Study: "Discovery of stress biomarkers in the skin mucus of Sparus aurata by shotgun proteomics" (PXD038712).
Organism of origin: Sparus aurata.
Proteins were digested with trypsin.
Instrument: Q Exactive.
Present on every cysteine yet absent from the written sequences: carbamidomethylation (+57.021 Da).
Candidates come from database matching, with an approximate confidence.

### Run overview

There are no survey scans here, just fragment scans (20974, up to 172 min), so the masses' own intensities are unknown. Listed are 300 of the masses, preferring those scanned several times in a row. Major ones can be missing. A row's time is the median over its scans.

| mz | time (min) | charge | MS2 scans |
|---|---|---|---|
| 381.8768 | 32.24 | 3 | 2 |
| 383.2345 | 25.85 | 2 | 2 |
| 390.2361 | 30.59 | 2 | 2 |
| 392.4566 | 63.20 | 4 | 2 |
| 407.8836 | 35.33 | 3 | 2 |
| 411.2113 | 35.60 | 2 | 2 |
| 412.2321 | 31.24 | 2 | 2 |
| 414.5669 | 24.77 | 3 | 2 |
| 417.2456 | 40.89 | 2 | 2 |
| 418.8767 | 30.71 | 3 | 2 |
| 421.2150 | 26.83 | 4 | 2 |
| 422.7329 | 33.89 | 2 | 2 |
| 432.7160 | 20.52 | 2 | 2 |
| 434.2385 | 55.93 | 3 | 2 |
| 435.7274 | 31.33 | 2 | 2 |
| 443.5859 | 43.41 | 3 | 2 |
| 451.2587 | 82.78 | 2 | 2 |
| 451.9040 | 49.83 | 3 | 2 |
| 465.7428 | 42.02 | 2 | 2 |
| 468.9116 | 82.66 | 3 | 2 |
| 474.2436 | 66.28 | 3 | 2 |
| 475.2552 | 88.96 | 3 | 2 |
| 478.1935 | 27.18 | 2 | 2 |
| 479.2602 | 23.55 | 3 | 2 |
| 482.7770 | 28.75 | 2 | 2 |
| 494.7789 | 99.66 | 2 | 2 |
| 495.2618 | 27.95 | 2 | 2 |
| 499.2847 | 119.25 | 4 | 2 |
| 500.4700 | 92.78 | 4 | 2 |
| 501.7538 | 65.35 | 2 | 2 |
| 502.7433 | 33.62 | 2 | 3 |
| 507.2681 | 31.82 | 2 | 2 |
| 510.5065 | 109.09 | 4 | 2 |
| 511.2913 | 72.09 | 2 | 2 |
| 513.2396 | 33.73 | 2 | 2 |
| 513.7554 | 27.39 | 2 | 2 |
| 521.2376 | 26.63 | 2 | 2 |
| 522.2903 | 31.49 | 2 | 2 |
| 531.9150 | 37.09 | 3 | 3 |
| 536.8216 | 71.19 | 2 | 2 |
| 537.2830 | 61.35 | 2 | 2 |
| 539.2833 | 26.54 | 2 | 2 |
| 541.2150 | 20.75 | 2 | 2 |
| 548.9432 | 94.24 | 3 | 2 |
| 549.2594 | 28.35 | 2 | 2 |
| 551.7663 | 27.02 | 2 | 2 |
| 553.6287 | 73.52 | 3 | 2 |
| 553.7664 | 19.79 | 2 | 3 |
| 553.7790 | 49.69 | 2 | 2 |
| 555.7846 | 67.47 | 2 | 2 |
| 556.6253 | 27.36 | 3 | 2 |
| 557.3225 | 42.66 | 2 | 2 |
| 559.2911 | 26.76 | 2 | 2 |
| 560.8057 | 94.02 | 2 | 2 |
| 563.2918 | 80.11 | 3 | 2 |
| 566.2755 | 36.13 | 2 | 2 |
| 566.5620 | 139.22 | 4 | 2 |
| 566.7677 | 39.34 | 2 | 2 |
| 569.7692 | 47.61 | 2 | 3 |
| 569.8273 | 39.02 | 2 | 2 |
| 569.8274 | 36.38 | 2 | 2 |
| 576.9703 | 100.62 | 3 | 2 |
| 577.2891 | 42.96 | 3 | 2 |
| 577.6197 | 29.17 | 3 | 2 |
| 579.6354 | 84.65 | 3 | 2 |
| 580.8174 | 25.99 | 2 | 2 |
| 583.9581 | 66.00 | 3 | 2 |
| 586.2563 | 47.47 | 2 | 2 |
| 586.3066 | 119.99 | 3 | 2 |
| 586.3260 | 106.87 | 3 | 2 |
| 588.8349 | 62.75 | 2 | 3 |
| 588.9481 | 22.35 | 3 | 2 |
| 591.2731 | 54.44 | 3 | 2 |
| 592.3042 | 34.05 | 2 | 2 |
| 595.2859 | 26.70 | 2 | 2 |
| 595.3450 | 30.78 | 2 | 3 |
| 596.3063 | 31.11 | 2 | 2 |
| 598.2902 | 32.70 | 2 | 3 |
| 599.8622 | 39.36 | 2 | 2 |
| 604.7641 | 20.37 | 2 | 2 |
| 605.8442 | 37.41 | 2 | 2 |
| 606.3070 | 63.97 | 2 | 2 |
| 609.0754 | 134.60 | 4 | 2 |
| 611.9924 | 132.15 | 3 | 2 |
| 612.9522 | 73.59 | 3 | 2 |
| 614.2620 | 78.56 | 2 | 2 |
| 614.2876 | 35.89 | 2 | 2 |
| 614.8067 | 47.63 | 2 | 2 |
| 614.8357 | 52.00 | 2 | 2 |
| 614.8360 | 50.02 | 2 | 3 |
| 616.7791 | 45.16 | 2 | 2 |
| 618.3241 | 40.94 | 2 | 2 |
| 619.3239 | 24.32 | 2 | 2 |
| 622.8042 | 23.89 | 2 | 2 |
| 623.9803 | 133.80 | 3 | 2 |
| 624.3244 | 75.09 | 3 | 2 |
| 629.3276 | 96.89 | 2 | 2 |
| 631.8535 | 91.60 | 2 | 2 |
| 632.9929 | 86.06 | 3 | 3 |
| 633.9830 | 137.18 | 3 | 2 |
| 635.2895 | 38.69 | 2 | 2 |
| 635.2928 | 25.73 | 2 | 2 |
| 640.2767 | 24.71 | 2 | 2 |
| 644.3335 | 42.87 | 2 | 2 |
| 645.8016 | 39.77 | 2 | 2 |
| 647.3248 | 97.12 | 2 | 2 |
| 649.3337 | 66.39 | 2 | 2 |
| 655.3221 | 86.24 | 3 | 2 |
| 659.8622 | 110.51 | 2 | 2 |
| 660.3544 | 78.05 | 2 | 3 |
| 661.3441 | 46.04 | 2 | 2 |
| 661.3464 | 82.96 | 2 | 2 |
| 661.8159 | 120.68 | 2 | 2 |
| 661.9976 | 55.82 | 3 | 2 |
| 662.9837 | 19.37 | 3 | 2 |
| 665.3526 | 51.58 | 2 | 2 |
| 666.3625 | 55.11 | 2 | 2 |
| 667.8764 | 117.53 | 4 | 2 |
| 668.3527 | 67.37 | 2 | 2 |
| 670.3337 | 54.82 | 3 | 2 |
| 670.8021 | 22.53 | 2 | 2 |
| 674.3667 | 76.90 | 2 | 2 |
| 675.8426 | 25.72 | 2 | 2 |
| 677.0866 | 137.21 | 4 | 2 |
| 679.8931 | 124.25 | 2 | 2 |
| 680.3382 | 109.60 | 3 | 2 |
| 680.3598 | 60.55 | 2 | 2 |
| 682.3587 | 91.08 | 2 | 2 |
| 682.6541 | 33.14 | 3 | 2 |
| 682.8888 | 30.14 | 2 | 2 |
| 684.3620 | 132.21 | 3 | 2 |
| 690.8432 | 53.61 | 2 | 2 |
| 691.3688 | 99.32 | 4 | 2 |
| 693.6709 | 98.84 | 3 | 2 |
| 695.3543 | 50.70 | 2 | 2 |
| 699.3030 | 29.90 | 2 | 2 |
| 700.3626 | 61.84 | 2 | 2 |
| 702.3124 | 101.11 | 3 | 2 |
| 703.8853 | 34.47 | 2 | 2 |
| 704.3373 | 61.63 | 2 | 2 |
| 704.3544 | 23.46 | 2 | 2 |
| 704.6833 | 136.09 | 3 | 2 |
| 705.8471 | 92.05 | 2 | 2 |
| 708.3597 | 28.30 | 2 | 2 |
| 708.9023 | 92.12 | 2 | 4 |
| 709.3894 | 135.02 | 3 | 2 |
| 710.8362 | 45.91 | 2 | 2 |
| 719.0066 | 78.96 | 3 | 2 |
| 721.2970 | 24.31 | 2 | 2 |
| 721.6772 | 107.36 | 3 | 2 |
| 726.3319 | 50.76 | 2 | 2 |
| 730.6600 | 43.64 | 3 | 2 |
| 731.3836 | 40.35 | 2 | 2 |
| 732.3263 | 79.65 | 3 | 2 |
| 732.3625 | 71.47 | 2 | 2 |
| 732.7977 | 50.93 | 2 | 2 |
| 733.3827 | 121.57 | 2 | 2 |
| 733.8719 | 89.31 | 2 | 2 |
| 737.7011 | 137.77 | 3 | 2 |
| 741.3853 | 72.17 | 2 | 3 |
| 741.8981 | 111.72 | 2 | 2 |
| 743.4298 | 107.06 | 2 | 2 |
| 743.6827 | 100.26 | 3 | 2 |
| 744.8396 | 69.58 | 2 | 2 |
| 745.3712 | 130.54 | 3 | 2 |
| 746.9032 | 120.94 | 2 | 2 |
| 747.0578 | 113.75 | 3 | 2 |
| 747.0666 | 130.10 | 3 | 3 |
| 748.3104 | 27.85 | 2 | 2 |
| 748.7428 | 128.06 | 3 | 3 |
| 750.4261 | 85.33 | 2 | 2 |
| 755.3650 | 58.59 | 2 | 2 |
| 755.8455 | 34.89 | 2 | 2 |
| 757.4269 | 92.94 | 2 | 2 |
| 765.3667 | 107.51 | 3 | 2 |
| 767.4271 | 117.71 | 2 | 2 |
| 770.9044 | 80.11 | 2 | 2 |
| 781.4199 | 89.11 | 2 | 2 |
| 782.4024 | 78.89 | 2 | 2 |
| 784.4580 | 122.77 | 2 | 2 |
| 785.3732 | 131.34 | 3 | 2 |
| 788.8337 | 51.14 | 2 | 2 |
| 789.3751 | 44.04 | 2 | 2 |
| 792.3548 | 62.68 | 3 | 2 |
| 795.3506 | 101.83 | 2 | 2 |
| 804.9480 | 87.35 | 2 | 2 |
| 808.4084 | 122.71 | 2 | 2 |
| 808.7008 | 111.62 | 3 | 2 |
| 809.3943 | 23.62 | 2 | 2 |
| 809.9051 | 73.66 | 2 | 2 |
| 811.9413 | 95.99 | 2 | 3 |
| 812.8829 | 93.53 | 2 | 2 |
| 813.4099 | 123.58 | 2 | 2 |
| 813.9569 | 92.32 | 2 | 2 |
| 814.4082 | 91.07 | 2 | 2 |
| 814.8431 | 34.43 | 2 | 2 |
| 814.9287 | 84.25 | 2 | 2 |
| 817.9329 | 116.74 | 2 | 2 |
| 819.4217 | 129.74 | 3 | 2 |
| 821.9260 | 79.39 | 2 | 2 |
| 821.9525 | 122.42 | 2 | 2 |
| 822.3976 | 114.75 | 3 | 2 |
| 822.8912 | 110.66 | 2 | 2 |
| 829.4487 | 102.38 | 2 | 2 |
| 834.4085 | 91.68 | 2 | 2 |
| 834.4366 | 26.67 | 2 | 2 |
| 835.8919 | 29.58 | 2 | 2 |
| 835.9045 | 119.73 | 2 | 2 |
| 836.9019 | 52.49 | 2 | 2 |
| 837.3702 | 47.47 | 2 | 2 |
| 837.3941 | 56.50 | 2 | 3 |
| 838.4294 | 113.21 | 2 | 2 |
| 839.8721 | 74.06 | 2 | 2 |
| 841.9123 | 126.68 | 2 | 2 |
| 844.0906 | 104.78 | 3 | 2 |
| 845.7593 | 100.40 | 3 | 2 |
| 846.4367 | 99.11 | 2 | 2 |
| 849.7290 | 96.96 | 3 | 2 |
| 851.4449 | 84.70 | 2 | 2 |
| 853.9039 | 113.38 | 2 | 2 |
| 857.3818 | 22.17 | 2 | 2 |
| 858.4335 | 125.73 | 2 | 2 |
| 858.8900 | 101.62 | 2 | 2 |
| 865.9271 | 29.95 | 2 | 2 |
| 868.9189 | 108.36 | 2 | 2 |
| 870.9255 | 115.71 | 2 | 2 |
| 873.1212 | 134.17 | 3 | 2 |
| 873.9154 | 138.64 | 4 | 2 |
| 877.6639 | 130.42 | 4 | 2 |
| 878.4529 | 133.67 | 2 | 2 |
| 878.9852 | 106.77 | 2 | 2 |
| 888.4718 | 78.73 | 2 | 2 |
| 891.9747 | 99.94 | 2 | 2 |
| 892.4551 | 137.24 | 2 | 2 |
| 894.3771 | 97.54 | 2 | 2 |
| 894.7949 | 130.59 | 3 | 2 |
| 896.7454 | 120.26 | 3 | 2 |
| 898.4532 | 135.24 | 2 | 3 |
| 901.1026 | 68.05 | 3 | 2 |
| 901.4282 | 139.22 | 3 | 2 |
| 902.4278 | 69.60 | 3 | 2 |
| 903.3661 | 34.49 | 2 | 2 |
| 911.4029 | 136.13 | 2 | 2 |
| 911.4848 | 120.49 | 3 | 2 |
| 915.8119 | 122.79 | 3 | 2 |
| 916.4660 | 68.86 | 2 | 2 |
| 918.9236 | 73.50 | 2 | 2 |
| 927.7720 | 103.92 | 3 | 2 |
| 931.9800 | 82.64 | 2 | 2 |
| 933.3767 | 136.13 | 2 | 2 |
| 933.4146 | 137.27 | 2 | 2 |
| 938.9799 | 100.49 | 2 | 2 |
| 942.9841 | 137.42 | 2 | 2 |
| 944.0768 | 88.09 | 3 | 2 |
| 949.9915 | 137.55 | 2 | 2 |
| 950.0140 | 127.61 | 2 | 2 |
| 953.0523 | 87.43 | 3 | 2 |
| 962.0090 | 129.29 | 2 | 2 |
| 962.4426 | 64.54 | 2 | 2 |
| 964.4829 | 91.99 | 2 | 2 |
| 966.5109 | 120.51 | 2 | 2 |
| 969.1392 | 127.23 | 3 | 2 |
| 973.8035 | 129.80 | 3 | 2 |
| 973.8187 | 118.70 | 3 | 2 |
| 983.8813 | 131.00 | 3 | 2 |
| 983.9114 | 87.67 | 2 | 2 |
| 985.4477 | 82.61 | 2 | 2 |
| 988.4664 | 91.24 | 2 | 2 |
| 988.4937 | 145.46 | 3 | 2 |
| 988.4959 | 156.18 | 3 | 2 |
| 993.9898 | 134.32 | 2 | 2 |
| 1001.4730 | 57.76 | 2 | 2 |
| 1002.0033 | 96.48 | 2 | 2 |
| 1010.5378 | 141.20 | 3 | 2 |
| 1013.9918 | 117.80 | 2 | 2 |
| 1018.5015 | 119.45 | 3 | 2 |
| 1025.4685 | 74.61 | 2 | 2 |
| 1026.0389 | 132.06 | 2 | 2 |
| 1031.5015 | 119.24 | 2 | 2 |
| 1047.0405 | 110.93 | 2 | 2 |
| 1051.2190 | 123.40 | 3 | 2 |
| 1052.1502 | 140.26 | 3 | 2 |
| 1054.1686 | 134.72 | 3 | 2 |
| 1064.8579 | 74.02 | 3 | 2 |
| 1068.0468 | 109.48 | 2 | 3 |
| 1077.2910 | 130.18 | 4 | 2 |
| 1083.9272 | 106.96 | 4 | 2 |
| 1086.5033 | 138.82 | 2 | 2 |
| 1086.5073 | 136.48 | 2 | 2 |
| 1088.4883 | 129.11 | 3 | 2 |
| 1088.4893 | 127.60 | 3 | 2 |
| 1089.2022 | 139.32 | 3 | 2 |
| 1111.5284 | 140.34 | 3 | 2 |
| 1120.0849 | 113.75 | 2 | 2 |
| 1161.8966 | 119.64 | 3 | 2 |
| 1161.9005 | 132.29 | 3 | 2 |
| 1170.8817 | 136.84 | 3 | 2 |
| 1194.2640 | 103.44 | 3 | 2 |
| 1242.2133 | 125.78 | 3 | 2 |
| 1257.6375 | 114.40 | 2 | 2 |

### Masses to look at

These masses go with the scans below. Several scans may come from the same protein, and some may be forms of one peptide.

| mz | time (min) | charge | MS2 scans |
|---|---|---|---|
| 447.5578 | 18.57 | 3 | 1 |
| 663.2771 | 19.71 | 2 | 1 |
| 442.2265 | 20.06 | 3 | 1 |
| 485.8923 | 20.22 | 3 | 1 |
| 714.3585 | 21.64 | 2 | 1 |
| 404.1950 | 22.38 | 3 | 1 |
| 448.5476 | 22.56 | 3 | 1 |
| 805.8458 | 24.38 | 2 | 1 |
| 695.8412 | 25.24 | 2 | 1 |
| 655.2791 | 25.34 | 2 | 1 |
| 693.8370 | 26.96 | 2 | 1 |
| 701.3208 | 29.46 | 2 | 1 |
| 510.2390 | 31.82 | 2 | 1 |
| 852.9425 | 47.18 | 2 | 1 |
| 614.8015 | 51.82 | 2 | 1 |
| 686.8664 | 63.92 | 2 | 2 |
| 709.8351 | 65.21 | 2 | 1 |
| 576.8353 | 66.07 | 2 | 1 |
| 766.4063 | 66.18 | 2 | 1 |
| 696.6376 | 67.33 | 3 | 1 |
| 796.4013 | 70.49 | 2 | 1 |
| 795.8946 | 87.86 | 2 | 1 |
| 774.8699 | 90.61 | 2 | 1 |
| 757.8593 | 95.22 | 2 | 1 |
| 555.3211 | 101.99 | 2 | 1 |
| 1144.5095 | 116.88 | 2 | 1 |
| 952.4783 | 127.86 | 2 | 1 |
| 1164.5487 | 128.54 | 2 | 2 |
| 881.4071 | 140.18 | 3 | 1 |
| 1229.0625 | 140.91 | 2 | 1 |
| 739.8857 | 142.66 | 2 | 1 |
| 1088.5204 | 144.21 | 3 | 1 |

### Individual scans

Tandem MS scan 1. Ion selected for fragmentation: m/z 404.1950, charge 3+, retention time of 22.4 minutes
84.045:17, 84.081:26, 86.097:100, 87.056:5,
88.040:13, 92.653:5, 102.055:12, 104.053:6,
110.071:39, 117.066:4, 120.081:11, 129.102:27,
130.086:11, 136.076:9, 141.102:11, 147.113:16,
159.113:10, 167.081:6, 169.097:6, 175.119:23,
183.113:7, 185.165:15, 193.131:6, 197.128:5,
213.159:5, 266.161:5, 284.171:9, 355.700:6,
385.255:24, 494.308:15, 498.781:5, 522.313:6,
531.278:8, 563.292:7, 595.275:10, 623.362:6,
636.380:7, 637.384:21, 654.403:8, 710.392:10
Top hit: LNGSDDDPLHK
Reliability: 90%
Source protein: dipeptidyl-peptidase IV (DPP9, A0A671VDL2)
Fragment annotation: y1 = 147.11, y2 = 284.17, y4 = 494.31, y1-H2O = 129.10, y1-NH3 = 130.09, y2-H2O = 266.16, imm K-NH3 = 84.08, imm L/I = 86.10, imm N = 87.06, imm D = 88.04, imm H = 110.07

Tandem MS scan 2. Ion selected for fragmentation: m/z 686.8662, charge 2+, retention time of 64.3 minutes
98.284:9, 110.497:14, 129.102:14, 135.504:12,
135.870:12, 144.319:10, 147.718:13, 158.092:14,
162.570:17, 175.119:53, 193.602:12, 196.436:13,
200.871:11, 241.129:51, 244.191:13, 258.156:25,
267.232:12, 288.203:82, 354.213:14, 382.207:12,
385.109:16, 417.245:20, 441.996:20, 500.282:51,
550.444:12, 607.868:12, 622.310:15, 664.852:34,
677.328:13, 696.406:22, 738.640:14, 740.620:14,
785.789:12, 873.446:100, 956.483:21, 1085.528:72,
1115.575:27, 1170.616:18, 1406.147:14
Top hit: TRLEPVMEELR
Reliability: 99%
Source protein: Apolipoprotein A-I (apoa1, O42175)
Fragment annotation: y1 = 175.12, y2 = 288.20, y3 = 417.25, y5 = 677.33, y7 = 873.45, y9 = 1115.58, b2 = 258.16, b4 = 500.28, b6 = 696.41, b8 = 956.48, b9 = 1085.53, y1-NH3 = 158.09, b2-NH3 = 241.13, b3-NH3 = 354.21

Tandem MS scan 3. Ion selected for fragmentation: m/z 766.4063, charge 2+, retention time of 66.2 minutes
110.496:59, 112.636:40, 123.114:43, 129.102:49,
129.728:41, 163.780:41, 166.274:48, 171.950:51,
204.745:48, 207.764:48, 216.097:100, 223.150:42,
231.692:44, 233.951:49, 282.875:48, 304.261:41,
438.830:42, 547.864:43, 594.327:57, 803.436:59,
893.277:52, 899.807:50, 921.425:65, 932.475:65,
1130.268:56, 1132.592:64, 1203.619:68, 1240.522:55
Top hit: SQLASLESQNSLVR
Reliability: 90%
Source protein: TATA element modulatory factor 1 (TMF1, A0A671V7W7)
Fragment annotation: y7 = 803.44, y8 = 932.48, y10 = 1132.59, y11 = 1203.62, b2 = 216.10

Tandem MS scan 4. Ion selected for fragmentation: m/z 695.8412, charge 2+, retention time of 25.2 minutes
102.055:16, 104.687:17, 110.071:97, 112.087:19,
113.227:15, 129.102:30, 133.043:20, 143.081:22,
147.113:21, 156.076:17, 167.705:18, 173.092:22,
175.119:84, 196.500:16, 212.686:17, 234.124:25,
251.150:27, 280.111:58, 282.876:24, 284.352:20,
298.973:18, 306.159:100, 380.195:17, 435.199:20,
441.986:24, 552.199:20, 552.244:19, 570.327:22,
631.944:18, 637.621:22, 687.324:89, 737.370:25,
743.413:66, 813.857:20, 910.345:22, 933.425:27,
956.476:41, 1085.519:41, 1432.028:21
Top hit: unknown

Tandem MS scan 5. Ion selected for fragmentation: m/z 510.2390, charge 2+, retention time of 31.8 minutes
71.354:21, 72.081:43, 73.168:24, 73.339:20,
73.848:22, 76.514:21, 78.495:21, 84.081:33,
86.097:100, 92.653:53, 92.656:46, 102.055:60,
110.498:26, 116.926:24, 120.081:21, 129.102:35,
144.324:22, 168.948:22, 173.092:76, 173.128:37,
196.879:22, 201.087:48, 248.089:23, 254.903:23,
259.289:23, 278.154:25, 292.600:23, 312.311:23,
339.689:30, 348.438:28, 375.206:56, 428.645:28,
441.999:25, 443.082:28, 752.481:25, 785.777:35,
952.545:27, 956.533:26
Top hit: AELDDTPMK
Reliability: 90%
Source protein: Splicing factor proline/glutamine-rich (sfpq, A0A671YVS8)
Fragment annotation: y2 = 278.15, y3 = 375.21, b2 = 201.09, y1-H2O = 129.10, a2 = 173.09, imm K-NH3 = 84.08, imm L/I = 86.10, imm E = 102.06

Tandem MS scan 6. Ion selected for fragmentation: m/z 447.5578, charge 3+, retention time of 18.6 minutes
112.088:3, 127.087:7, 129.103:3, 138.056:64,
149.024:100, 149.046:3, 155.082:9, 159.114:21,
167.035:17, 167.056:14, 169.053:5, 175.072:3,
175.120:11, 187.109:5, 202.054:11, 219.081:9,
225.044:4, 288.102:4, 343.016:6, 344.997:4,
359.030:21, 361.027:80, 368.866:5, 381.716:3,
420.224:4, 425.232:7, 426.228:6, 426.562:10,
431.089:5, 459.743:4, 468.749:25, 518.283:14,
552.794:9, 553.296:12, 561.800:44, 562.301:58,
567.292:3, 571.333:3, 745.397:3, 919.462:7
Top hit: AM[+15.9949]SVSSSSSGIRR
Reliability: 99%
Source protein: Keratin 4 (LOC115583917, A0A671XAX9) (or a close relative)
Fragment annotation: y1 = 175.12, y7++ = 381.72, y8++ = 425.23, y9++ = 468.75, y10++ = 518.28, y11++ = 561.80, b2 = 219.08, y5-NH3 = 571.33, y7-NH3 = 745.40, y9-NH3 = 919.46, y9-H2O++ = 459.74, y11-H2O++ = 552.79, b2-CH4SO = 155.08, b3-H2O = 288.10, prec-CH4SO+++ = 426.23, imm R-NH3 = 112.09, y11-H2O++ M+1 = 553.30, y11++ M+1 = 562.30

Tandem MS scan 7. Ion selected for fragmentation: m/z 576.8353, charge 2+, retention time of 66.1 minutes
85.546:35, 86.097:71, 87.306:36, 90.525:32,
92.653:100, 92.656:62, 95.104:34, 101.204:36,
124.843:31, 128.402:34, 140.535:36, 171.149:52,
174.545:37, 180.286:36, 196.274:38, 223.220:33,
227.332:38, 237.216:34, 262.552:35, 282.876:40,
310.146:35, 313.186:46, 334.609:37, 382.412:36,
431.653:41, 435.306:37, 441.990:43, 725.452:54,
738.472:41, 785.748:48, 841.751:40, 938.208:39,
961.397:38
Top hit: ALQDPIASPLK
Reliability: 60%
Source protein: Plectin (pleca, A0A671YRC3), if the peptide is right
Fragment annotation: y7 = 725.45, b3 = 313.19, imm L/I = 86.10

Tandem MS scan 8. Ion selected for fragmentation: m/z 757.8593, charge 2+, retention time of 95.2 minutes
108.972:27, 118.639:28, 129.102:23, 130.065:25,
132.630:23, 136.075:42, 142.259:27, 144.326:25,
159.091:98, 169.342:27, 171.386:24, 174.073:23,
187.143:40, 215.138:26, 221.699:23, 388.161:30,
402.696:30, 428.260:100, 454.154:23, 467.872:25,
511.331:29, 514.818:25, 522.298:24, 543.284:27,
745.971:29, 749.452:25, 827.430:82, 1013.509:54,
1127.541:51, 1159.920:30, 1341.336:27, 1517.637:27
Top hit: NSWNWNAVDVGPR
Reliability: 90%
Source protein: Alpha-L-fucosidase (FUCA2, A0A671WFC5)
Fragment annotation: y4 = 428.26, y5 = 543.28, y8 = 827.43, y9 = 1013.51, y10 = 1127.54, b3 = 388.16, imm W = 159.09

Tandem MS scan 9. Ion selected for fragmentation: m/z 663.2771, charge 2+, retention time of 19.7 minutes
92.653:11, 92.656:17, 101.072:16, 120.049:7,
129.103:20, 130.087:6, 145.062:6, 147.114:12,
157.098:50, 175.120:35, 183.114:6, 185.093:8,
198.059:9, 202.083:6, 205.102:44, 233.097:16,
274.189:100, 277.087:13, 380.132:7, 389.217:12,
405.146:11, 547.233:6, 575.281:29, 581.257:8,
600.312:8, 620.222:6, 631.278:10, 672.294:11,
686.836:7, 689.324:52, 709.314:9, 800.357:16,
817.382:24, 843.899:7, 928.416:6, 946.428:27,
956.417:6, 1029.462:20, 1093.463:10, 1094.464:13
Top hit: TMM[+15.9949]EQNGEDVR
Reliability: 99%
Source protein: Apolipoprotein Eb (apoeb, A0A2R2UKZ3)
Fragment annotation: y1 = 175.12, y2 = 274.19, y3 = 389.22, y5 = 575.28, y6 = 689.32, y7 = 817.38, y8 = 946.43, y9 = 1093.46, y9++ = 547.23, b2 = 233.10, b3 = 380.13, y6-NH3 = 672.29, y7-NH3 = 800.36, y8-H2O = 928.42, y9-CH4SO = 1029.46, a2 = 205.10, prec-CH4SO++ = 631.28, int. M[+15.9949]E = 277.09, int. M[+15.9949]EQ = 405.15, imm Q = 101.07, y9 M+1 = 1094.46

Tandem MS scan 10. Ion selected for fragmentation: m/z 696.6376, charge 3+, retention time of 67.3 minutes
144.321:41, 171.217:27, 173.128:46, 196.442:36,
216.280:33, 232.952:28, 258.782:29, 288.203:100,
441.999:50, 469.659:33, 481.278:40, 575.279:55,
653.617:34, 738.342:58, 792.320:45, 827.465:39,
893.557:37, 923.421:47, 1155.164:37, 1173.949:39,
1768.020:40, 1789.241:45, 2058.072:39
Top hit: [-17.0265]-QKYEEMQSSAGQYGDDLR
Reliability: 90%
Source protein: Keratin 4 (LOC115583917, A0A671XAX9) (or a close relative)
Fragment annotation: y2 = 288.20, y5 = 575.28, y6 = 738.34, y8 = 923.42, b6 = 792.32

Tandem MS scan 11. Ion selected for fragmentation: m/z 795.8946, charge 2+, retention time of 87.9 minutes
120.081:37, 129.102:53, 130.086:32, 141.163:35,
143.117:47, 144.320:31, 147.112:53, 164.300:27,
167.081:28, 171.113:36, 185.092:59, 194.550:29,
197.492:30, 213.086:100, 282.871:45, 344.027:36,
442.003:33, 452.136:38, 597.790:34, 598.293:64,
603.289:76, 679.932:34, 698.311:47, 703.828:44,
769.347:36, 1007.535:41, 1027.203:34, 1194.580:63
Top hit: no peptide assigned

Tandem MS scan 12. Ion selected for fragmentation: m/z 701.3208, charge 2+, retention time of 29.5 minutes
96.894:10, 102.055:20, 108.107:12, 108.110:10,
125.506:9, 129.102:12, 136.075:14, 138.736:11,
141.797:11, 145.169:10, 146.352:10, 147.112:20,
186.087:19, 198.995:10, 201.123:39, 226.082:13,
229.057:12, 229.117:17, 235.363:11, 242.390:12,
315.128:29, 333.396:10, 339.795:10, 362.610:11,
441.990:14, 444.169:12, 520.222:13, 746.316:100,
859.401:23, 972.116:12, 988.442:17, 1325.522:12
Top hit: VENAELPEDEEK
Reliability: 99%
Source protein: 26S proteasome non-ATPase regulatory subunit 1 (PSMD1, A0A671Z486)
Fragment annotation: y1 = 147.11, y4 = 520.22, y6 = 746.32, y7 = 859.40, y8 = 988.44, b2 = 229.12, y1-H2O = 129.10, a2 = 201.12, int. NA = 186.09, int. ENA = 315.13, int. ENAE = 444.17, imm E = 102.06

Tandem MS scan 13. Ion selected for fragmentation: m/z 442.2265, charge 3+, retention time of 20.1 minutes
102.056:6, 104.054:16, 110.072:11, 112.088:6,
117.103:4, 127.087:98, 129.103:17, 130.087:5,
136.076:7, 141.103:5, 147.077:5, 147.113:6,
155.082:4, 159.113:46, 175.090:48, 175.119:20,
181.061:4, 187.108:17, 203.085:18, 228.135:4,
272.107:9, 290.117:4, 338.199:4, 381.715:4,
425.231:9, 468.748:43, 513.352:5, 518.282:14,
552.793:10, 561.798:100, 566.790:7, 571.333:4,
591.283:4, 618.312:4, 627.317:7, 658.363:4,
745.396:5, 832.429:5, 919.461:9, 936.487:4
Relative to scan 6, the neutral mass is about 15.99 Da lighter. Shared peaks include scan 6's y1, y7++, y8++, y9++, y10++ and y11++. Shifted by that mass: that scan's b2 to 203.09.
Top hit: AMSVSSSSSGIRR
Reliability: 99%
Source protein: Keratin 4 (LOC115583917, A0A671XAX9) (or a close relative)
Fragment annotation: y1 = 175.12, y6++ = 338.20, y7++ = 381.72, y8++ = 425.23, y9 = 936.49, y9++ = 468.75, y10++ = 518.28, y11++ = 561.80, y12++ = 627.32, b2 = 203.09, b3 = 290.12, y5-NH3 = 571.33, y6-NH3 = 658.36, y7-NH3 = 745.40, y8-NH3 = 832.43, y9-NH3 = 919.46, y11-H2O++ = 552.79, y12-H2O++ = 618.31, b3-H2O = 272.11, a2 = 175.09, int. SV-CO = 159.11, int. SV = 187.11, imm M = 104.05, imm R-NH3 = 112.09

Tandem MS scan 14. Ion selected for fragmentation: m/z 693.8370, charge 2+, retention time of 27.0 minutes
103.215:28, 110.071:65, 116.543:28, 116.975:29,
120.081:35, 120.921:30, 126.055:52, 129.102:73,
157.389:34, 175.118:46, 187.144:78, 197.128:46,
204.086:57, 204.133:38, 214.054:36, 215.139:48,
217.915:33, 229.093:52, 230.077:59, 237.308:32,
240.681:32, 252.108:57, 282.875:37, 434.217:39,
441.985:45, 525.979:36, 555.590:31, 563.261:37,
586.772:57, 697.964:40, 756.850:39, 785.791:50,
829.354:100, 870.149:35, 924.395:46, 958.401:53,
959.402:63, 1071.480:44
Top hit: LTTLEEHEMQR
Reliability: 99%
Source protein: Spectrin beta chain (SPTBN2, A0A671YL93)
Fragment annotation: y1 = 175.12, y3 = 434.22, y4 = 563.26, y6 = 829.35, y7 = 958.40, y8 = 1071.48, y9++ = 586.77, b2 = 215.14, b2-H2O = 197.13, a2 = 187.14, imm H = 110.07, y7 M+1 = 959.40

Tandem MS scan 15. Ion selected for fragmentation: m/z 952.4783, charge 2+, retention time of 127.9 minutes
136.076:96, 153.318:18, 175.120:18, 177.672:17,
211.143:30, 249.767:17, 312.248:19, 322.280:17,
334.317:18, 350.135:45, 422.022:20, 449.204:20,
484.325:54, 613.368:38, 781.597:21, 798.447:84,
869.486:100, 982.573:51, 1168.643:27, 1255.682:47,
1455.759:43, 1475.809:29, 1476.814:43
Top hit: DAYVAESWLAGQEPLVR
Reliability: 99%
Source protein: Spectrin beta chain (SPTBN2, A0A671YL93)
Fragment annotation: y1 = 175.12, y4 = 484.33, y5 = 613.37, y7 = 798.45, y8 = 869.49, y9 = 982.57, y10 = 1168.64, y11 = 1255.68, y13 = 1455.76, b3 = 350.14, b4 = 449.20, int. PL = 211.14, imm Y = 136.08

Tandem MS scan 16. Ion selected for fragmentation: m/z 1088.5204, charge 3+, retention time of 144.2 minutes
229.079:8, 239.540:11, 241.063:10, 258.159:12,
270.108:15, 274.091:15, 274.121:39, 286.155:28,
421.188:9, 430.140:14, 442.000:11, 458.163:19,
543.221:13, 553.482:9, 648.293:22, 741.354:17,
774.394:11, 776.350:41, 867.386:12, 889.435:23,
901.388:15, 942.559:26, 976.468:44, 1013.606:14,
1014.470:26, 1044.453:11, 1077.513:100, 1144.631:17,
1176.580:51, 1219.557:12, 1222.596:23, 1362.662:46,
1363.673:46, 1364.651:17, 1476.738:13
Top hit: ICPGDPNFIGFINNNDIWVTSIQTNEER
Reliability: 90%
Source protein: dipeptidyl-peptidase IV (DPP9, A0A671VDL2)
Fragment annotation: y5 = 648.29, y6 = 776.35, y7 = 889.44, y8 = 976.47, y9 = 1077.51, y10 = 1176.58, y11 = 1362.66, b2 = 274.12, b5 = 543.22, b8 = 901.39, b9 = 1014.47, int. WV-CO = 258.16, int. PGD = 270.11, int. WV = 286.16, int. CPGD = 430.14, int. NNND = 458.16, y11 M+1 = 1363.67

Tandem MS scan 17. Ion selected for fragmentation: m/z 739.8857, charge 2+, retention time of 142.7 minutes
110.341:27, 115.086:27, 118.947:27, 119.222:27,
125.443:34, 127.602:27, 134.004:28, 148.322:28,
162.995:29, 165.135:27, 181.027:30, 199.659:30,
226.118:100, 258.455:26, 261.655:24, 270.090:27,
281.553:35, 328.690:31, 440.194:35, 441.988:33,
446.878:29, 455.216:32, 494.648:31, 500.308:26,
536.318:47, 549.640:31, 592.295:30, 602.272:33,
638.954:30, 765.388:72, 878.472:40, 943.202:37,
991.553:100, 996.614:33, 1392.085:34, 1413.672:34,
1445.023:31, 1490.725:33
Top hit: DFPQLLNDTFLR
Reliability: 90%
Source protein: Uroporphyrinogen decarboxylase (UROD, A0A671WWX7)
Fragment annotation: y4 = 536.32, y6 = 765.39, y7 = 878.47, y8 = 991.55

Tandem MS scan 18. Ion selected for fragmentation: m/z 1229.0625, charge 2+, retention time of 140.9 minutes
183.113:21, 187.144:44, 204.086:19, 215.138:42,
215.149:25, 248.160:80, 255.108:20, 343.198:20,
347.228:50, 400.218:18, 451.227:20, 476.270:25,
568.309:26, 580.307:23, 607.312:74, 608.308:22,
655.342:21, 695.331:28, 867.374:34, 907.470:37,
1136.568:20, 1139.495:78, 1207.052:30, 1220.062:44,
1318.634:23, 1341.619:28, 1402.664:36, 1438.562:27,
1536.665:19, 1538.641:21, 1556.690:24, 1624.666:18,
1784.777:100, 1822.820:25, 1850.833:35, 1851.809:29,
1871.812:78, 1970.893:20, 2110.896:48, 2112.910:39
Top hit: TLQGSVSPMTDSFYNTVMEVTK with a sodium ion in place of a proton (+21.982 Da) (unlocalised)
Reliability: 90%
Source protein: Apolipoprotein A-I (apoa1, O42175)
Fragment annotation: y2 = 248.16, y3 = 347.23, y4 = 476.27, y5 = 607.31, y11 = 1318.63, y13 = 1556.69, y15 = 1784.78, y16 = 1871.81, y17 = 1970.89, b2 = 215.14, b3 = 343.20, b4 = 400.22, b11 = 1139.50, b14 = 1536.67, b17 = 1850.83, b19 = 2110.90, b6-H2O = 568.31, b7-H2O = 655.34, a2 = 187.14, a17 = 1822.82, prec-H2O++ = 1220.06

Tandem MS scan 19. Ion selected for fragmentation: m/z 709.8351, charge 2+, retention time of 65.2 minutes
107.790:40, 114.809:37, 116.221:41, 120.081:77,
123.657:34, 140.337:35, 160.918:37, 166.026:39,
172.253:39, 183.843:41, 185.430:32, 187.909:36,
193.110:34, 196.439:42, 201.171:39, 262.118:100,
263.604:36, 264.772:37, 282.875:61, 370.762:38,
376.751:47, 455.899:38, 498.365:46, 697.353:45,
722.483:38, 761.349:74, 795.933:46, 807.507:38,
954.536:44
Top hit: FNLPGEPPESM[+15.9949]GK
Reliability: 60%
Source protein: Rab GDP dissociation inhibitor (GDI2, A0A671WSN2), if the peptide is right
Fragment annotation: y7 = 761.35, b2 = 262.12, y7-CH4SO = 697.35, imm F = 120.08

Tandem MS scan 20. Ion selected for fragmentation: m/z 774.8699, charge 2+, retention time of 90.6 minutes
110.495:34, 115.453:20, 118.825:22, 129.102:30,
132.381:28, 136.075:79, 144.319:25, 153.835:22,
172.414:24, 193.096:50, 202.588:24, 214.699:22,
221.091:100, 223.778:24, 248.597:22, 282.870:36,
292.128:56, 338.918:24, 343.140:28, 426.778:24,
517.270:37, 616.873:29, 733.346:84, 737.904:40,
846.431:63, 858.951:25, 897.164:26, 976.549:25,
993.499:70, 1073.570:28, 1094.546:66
Top hit: GYAYTFITDDQVR
Reliability: 99%
Source protein: Probable ATP-dependent RNA helicase DDX46 (DDX46, A0A671Y5G7)
Fragment annotation: y4 = 517.27, y6 = 733.35, y7 = 846.43, y8 = 993.50, y9 = 1094.55, b2 = 221.09, b3 = 292.13, a2 = 193.10, imm Y = 136.08

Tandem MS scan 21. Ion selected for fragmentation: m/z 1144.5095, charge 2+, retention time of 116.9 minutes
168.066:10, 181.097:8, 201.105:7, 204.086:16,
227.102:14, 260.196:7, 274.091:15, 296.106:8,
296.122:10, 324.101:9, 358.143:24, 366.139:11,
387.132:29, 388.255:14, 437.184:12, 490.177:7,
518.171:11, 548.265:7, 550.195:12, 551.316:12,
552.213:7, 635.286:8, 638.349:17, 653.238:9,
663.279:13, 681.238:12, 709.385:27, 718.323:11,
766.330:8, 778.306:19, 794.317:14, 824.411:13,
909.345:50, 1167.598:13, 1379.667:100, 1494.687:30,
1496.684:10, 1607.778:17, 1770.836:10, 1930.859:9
Top hit: MPECYLDPDTELDASYGALK
Reliability: 75%
Fragment annotation: y2 = 260.20, y4 = 388.26, y5 = 551.32, y6 = 638.35, y7 = 709.39, y8 = 824.41, y11 = 1167.60, y13 = 1379.67, y14 = 1494.69, y15 = 1607.78, y16 = 1770.84, y17 = 1930.86, b3 = 358.14, b4 = 518.17, b5 = 681.24, b6 = 794.32, b7 = 909.35, a2 = 201.11, a4 = 490.18, a5 = 653.24, int. PE = 227.10, int. CY-CO = 296.11, int. CY = 324.10, int. PEC = 387.13, int. CYL = 437.18, int. PECY = 550.20, int. CYLD = 552.21, int. PECYL = 663.28, int. PECYLD = 778.31

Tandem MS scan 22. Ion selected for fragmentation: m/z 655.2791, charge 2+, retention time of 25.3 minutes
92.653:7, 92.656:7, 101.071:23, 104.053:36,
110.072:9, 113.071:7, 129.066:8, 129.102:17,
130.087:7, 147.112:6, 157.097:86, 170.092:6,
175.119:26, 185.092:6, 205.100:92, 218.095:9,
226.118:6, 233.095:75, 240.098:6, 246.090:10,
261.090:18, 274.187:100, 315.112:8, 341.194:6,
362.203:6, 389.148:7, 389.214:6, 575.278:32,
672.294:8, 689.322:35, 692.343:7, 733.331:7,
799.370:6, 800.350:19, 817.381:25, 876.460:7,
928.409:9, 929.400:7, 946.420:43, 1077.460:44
Relative to scan 9, this peptide measures about 16.00 Da lighter. The peaks in common include scan 9's b2, y1, y2, y3, y5, y6, y7 and y8. Moved by the same mass: scan 9's y9 to 1077.46.
Top hit: TMMEQNGEDVR
Reliability: 99%
Source protein: Apolipoprotein Eb (apoeb, A0A2R2UKZ3)
Fragment annotation: y1 = 175.12, y2 = 274.19, y3 = 389.21, y5 = 575.28, y6 = 689.32, y7 = 817.38, y8 = 946.42, y9 = 1077.46, b2 = 233.10, y6-NH3 = 672.29, y7-H2O = 799.37, y7-NH3 = 800.35, y8-H2O = 928.41, y8-NH3 = 929.40, a2 = 205.10, int. ME = 261.09, int. MEQ = 389.15, imm Q = 101.07, imm M = 104.05

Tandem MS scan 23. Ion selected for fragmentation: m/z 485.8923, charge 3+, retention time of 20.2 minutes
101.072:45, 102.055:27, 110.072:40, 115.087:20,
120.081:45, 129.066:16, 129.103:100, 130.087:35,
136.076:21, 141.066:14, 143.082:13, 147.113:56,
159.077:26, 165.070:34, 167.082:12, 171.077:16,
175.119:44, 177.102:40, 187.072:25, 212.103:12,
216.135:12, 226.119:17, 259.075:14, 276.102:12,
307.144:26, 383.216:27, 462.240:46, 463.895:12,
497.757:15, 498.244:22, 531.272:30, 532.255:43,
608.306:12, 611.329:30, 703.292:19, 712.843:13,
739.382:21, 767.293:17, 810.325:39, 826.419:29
Top hit: M[+15.9949]QADAPSQLDHAR
Reliability: 99%
Source protein: Apolipoprotein A-I (apoa1, O42175)
Fragment annotation: y1 = 175.12, y3 = 383.22, y4 = 498.24, y5 = 611.33, y6 = 739.38, y7 = 826.42, y8++ = 462.24, y9++ = 497.76, b2 = 276.10, b2-CH4SO = 212.10, b2-NH3 = 259.08, imm Q = 101.07, imm H = 110.07

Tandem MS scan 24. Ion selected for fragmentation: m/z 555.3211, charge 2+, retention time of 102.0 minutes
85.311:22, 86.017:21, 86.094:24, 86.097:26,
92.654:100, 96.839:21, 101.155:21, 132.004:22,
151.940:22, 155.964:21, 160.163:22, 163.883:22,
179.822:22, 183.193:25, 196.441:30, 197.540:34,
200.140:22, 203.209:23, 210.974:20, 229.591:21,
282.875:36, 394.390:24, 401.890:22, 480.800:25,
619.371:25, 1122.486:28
Top hit: VPFFKKDTK
Reliability: 60%
Source protein: Kinesin family member 11 (kif11, A0A671W7P3), if the peptide is right
Fragment annotation: b5 = 619.37

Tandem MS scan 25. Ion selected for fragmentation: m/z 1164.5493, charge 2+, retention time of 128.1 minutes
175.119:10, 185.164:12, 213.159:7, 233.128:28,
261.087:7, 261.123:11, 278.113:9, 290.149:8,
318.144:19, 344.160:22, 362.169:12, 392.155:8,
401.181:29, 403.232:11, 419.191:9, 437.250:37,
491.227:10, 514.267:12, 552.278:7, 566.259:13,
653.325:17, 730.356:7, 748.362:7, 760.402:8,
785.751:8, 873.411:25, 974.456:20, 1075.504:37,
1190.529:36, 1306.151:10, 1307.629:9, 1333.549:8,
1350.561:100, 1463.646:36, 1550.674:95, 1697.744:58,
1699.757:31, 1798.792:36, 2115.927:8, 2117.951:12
Top hit: VLGPYTFSICDTTGYTDYVR
Reliability: 99%
Source protein: E1 ubiquitin-activating enzyme (uba1, A0A671UQN0)
Fragment annotation: y1 = 175.12, y3 = 437.25, y4 = 552.28, y5 = 653.33, y7 = 873.41, y8 = 974.46, y9 = 1075.50, y10 = 1190.53, y11 = 1350.56, y12 = 1463.65, y13 = 1550.67, y14 = 1697.74, y15 = 1798.79, y18 = 2115.93, b2 = 213.16, b7-H2O = 760.40, a2 = 185.16, int. PY-CO = 233.13, int. PY = 261.12, int. GPY = 318.14, int. PYT-H2O = 344.16, int. PYT = 362.17, int. GPYT = 419.19

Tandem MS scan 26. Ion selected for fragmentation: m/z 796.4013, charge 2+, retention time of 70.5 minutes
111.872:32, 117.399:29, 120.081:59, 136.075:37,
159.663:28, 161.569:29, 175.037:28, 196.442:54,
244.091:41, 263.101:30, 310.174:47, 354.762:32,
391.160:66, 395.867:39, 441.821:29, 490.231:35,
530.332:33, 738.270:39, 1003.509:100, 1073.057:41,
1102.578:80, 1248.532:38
Top hit: FDQVVTYQTTVYK
Reliability: 90%
Source protein: Complement C1q A chain (C1QA, A0A671UFN8)
Fragment annotation: y2 = 310.17, y8 = 1003.51, y9 = 1102.58, b2 = 263.10, b3 = 391.16, b4 = 490.23, int. DQ = 244.09, imm F = 120.08, imm Y = 136.08

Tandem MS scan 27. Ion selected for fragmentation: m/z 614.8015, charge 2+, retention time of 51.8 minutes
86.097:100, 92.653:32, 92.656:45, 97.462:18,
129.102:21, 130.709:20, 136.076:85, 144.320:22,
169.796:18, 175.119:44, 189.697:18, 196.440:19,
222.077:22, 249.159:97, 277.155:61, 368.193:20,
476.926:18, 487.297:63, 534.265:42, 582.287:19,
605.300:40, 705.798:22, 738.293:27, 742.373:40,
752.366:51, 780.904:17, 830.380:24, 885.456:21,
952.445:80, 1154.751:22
Top hit: YLAEFATGNSR
Reliability: 99%
Source protein: 14-3-3 protein epsilon (YWHAE, A0A671U3Q7)
Fragment annotation: y1 = 175.12, y5 = 534.27, y6 = 605.30, y7 = 752.37, y9 = 952.45, b2 = 277.16, a2 = 249.16, imm L/I = 86.10, imm Y = 136.08

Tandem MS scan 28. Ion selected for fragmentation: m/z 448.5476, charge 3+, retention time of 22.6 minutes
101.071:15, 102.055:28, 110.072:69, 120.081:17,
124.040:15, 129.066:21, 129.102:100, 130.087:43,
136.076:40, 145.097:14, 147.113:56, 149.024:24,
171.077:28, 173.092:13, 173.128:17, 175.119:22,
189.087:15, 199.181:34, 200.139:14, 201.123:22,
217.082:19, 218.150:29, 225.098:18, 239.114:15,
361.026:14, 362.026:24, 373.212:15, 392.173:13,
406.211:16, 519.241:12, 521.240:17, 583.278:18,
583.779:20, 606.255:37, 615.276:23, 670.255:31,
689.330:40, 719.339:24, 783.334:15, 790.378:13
Top hit: TDLSHTPAN[+0.9840]GMAK
Reliability: 99%
Source protein: E1 ubiquitin-activating enzyme (uba1, A0A671UQN0)
Fragment annotation: y1 = 147.11, y2 = 218.15, y4 = 406.21, y5 = 521.24, y7 = 689.33, y8 = 790.38, b2 = 217.08, y1-H2O = 129.10, y1-NH3 = 130.09, y2-H2O = 200.14, y2-NH3 = 201.12, a2 = 189.09, imm H = 110.07

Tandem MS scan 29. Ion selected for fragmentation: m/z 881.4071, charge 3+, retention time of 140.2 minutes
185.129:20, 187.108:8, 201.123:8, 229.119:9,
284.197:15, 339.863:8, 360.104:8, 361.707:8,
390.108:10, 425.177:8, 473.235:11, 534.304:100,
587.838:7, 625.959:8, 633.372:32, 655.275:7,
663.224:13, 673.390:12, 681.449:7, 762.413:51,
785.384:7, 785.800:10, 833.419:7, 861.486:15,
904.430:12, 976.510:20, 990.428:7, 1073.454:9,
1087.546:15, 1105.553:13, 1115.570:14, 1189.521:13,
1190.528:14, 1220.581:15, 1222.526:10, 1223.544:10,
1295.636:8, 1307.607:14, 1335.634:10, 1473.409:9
Top hit: ALVFELCCNDLSDEDVEVPYVR
Reliability: 99%
Source protein: E1 ubiquitin-activating enzyme (uba1, A0A671UQN0)
Fragment annotation: y4 = 534.30, y5 = 633.37, y6 = 762.41, y7 = 861.49, y8 = 976.51, y9 = 1105.55, y10 = 1220.58, y11 = 1307.61, b2 = 185.13, b3 = 284.20, b6 = 673.39, b7 = 833.42, b10 = 1222.53, y9-H2O = 1087.55, int. LS = 201.12, int. DL = 229.12, int. DED = 360.10, int. CND = 390.11

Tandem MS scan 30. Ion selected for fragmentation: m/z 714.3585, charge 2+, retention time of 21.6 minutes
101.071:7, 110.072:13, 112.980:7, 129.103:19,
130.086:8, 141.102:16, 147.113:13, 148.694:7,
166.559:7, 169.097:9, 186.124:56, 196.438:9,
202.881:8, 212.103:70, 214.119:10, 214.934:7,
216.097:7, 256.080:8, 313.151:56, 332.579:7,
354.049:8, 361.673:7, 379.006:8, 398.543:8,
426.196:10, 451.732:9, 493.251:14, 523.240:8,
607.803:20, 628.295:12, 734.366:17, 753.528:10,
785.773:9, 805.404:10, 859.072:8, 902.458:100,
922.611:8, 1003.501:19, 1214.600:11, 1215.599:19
Top hit: NVPNTPAGSSEVQK
Reliability: 90%
Source protein: Matrin-type domain-containing protein (LOC115580872, A0A671XJJ4)
Fragment annotation: y1 = 147.11, y7 = 734.37, y8 = 805.40, y9 = 902.46, y9++ = 451.73, y10 = 1003.50, y12 = 1214.60, y12++ = 607.80, b2 = 214.12, y1-H2O = 129.10, y1-NH3 = 130.09, y10-H2O++ = 493.25, a2 = 186.12, int. PA-CO = 141.10, int. PA = 169.10, int. PN = 212.10, int. NT = 216.10, int. PNT = 313.15, imm Q = 101.07

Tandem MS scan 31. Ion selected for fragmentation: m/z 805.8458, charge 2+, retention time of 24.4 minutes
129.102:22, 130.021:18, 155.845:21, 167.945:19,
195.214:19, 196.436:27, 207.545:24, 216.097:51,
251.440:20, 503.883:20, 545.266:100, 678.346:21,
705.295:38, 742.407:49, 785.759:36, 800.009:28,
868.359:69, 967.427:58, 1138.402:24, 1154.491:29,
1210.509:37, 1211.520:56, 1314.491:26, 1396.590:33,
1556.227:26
Top hit: SQGQGGEVYCPSGER
Reliability: 90%
Source protein: Interferon regulatory factor 2 binding protein 1 (IRF2BP1, A0A671WQ58)
Fragment annotation: y5 = 545.27, y6 = 705.30, y7 = 868.36, y8 = 967.43, y11 = 1210.51, b2 = 216.10

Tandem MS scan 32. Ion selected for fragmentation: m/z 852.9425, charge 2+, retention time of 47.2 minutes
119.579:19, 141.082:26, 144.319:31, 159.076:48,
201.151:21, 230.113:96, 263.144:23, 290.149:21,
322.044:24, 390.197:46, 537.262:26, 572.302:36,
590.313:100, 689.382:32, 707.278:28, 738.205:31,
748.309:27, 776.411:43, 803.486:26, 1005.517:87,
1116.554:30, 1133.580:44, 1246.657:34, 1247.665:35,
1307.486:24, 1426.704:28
Top hit: SAATQLQTQSVSLNEK
Reliability: 99%
Source protein: Plectin (pleca, A0A671YRC3)
Fragment annotation: y3 = 390.20, y5 = 590.31, y6 = 689.38, y7 = 776.41, y9 = 1005.52, y10 = 1133.58, y11 = 1246.66, b2 = 159.08, b3 = 230.11, b6 = 572.30, y10-NH3 = 1116.55, y11 M+1 = 1247.67

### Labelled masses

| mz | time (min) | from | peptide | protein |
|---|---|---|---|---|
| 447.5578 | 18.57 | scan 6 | AM[+15.9949]SVSSSSSGIRR | Keratin 4 (A0A671XAX9) (or a close relative) |
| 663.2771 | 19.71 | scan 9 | TMM[+15.9949]EQNGEDVR | apoeb |
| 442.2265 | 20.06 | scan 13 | AMSVSSSSSGIRR | Keratin 4 (A0A671XAX9) (or a close relative) |
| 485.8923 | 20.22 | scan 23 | M[+15.9949]QADAPSQLDHAR | apoa1 |
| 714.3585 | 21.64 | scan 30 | NVPNTPAGSSEVQK | Matrin-type domain-containing protein (A0A671XJJ4) |
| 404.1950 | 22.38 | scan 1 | LNGSDDDPLHK | DPP9 |
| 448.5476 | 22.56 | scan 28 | TDLSHTPAN[+0.9840]GMAK | uba1 |
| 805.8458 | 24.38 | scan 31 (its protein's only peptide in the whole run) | SQGQGGEVYCPSGER | IRF2BP1 (rests on one peptide) |
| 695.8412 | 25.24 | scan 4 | unknown | - |
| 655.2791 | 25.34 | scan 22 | TMMEQNGEDVR | apoeb |
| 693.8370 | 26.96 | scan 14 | LTTLEEHEMQR | SPTBN2 |
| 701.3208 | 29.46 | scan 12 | VENAELPEDEEK | PSMD1 |
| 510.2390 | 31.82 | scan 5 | AELDDTPMK | sfpq |
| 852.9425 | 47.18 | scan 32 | SAATQLQTQSVSLNEK | pleca |
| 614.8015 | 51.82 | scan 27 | YLAEFATGNSR | YWHAE |
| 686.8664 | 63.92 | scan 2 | TRLEPVMEELR | apoa1 |
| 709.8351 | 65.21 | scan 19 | FNLPGEPPESM[+15.9949]GK (uncertain) | GDI2, if the peptide is right |
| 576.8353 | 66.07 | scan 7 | ALQDPIASPLK (uncertain) | pleca, if the peptide is right |
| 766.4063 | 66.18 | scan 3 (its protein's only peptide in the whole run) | SQLASLESQNSLVR | TMF1 (rests on one peptide) |
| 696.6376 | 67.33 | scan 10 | [-17.0265]-QKYEEMQSSAGQYGDDLR | Keratin 4 (A0A671XAX9) (or a close relative) |
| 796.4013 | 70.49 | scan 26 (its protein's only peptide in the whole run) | FDQVVTYQTTVYK | C1QA (rests on one peptide) |
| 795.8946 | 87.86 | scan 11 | unknown | - |
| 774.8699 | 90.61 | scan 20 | GYAYTFITDDQVR | DDX46 |
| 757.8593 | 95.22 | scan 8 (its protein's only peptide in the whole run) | NSWNWNAVDVGPR | FUCA2 (rests on one peptide) |
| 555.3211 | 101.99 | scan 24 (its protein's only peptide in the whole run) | VPFFKKDTK (uncertain) | kif11, if the peptide is right (rests on one peptide) |
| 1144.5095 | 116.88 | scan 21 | MPECYLDPDTELDASYGALK (uncertain) | - |
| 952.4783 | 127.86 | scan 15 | DAYVAESWLAGQEPLVR | SPTBN2 |
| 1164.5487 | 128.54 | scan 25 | VLGPYTFSICDTTGYTDYVR | uba1 |
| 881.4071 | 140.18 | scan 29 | ALVFELCCNDLSDEDVEVPYVR | uba1 |
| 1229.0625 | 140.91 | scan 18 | TLQGSVSPMTDSFYNTVMEVTK + a sodium ion in place of a proton (+21.982 Da) (site open) | apoa1 |
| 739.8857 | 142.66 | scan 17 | DFPQLLNDTFLR | UROD |
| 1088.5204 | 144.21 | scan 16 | ICPGDPNFIGFINNNDIWVTSIQTNEER | DPP9 |

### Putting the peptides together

- Scans 1 and 16: 2 peptides of dipeptidyl-peptidase IV (DPP9, A0A671VDL2). These scans cover residues 258-285 and 646-656 of its 932 residues.
- Scans 2, 18 and 23: 3 peptides of Apolipoprotein A-I (apoa1, O42175). These scans cover residues 21-33, 79-100 and 159-169 of its 260 residues.
- Scans 6, 10 and 13: 2 peptides of Keratin 4 (LOC115583917, A0A671XAX9). These scans cover residues 8-20 and 305-322 of its 484 residues.
- Scans 14 and 15: 2 peptides of Spectrin beta chain (SPTBN2, A0A671YL93). These scans cover residues 2010-2026 and 2064-2074 of its 2360 residues.
- Scans 25, 28 and 29: 3 peptides of E1 ubiquitin-activating enzyme (uba1, A0A671UQN0). These scans cover residues 64-76, 302-321 and 1065-1086 of its 1090 residues.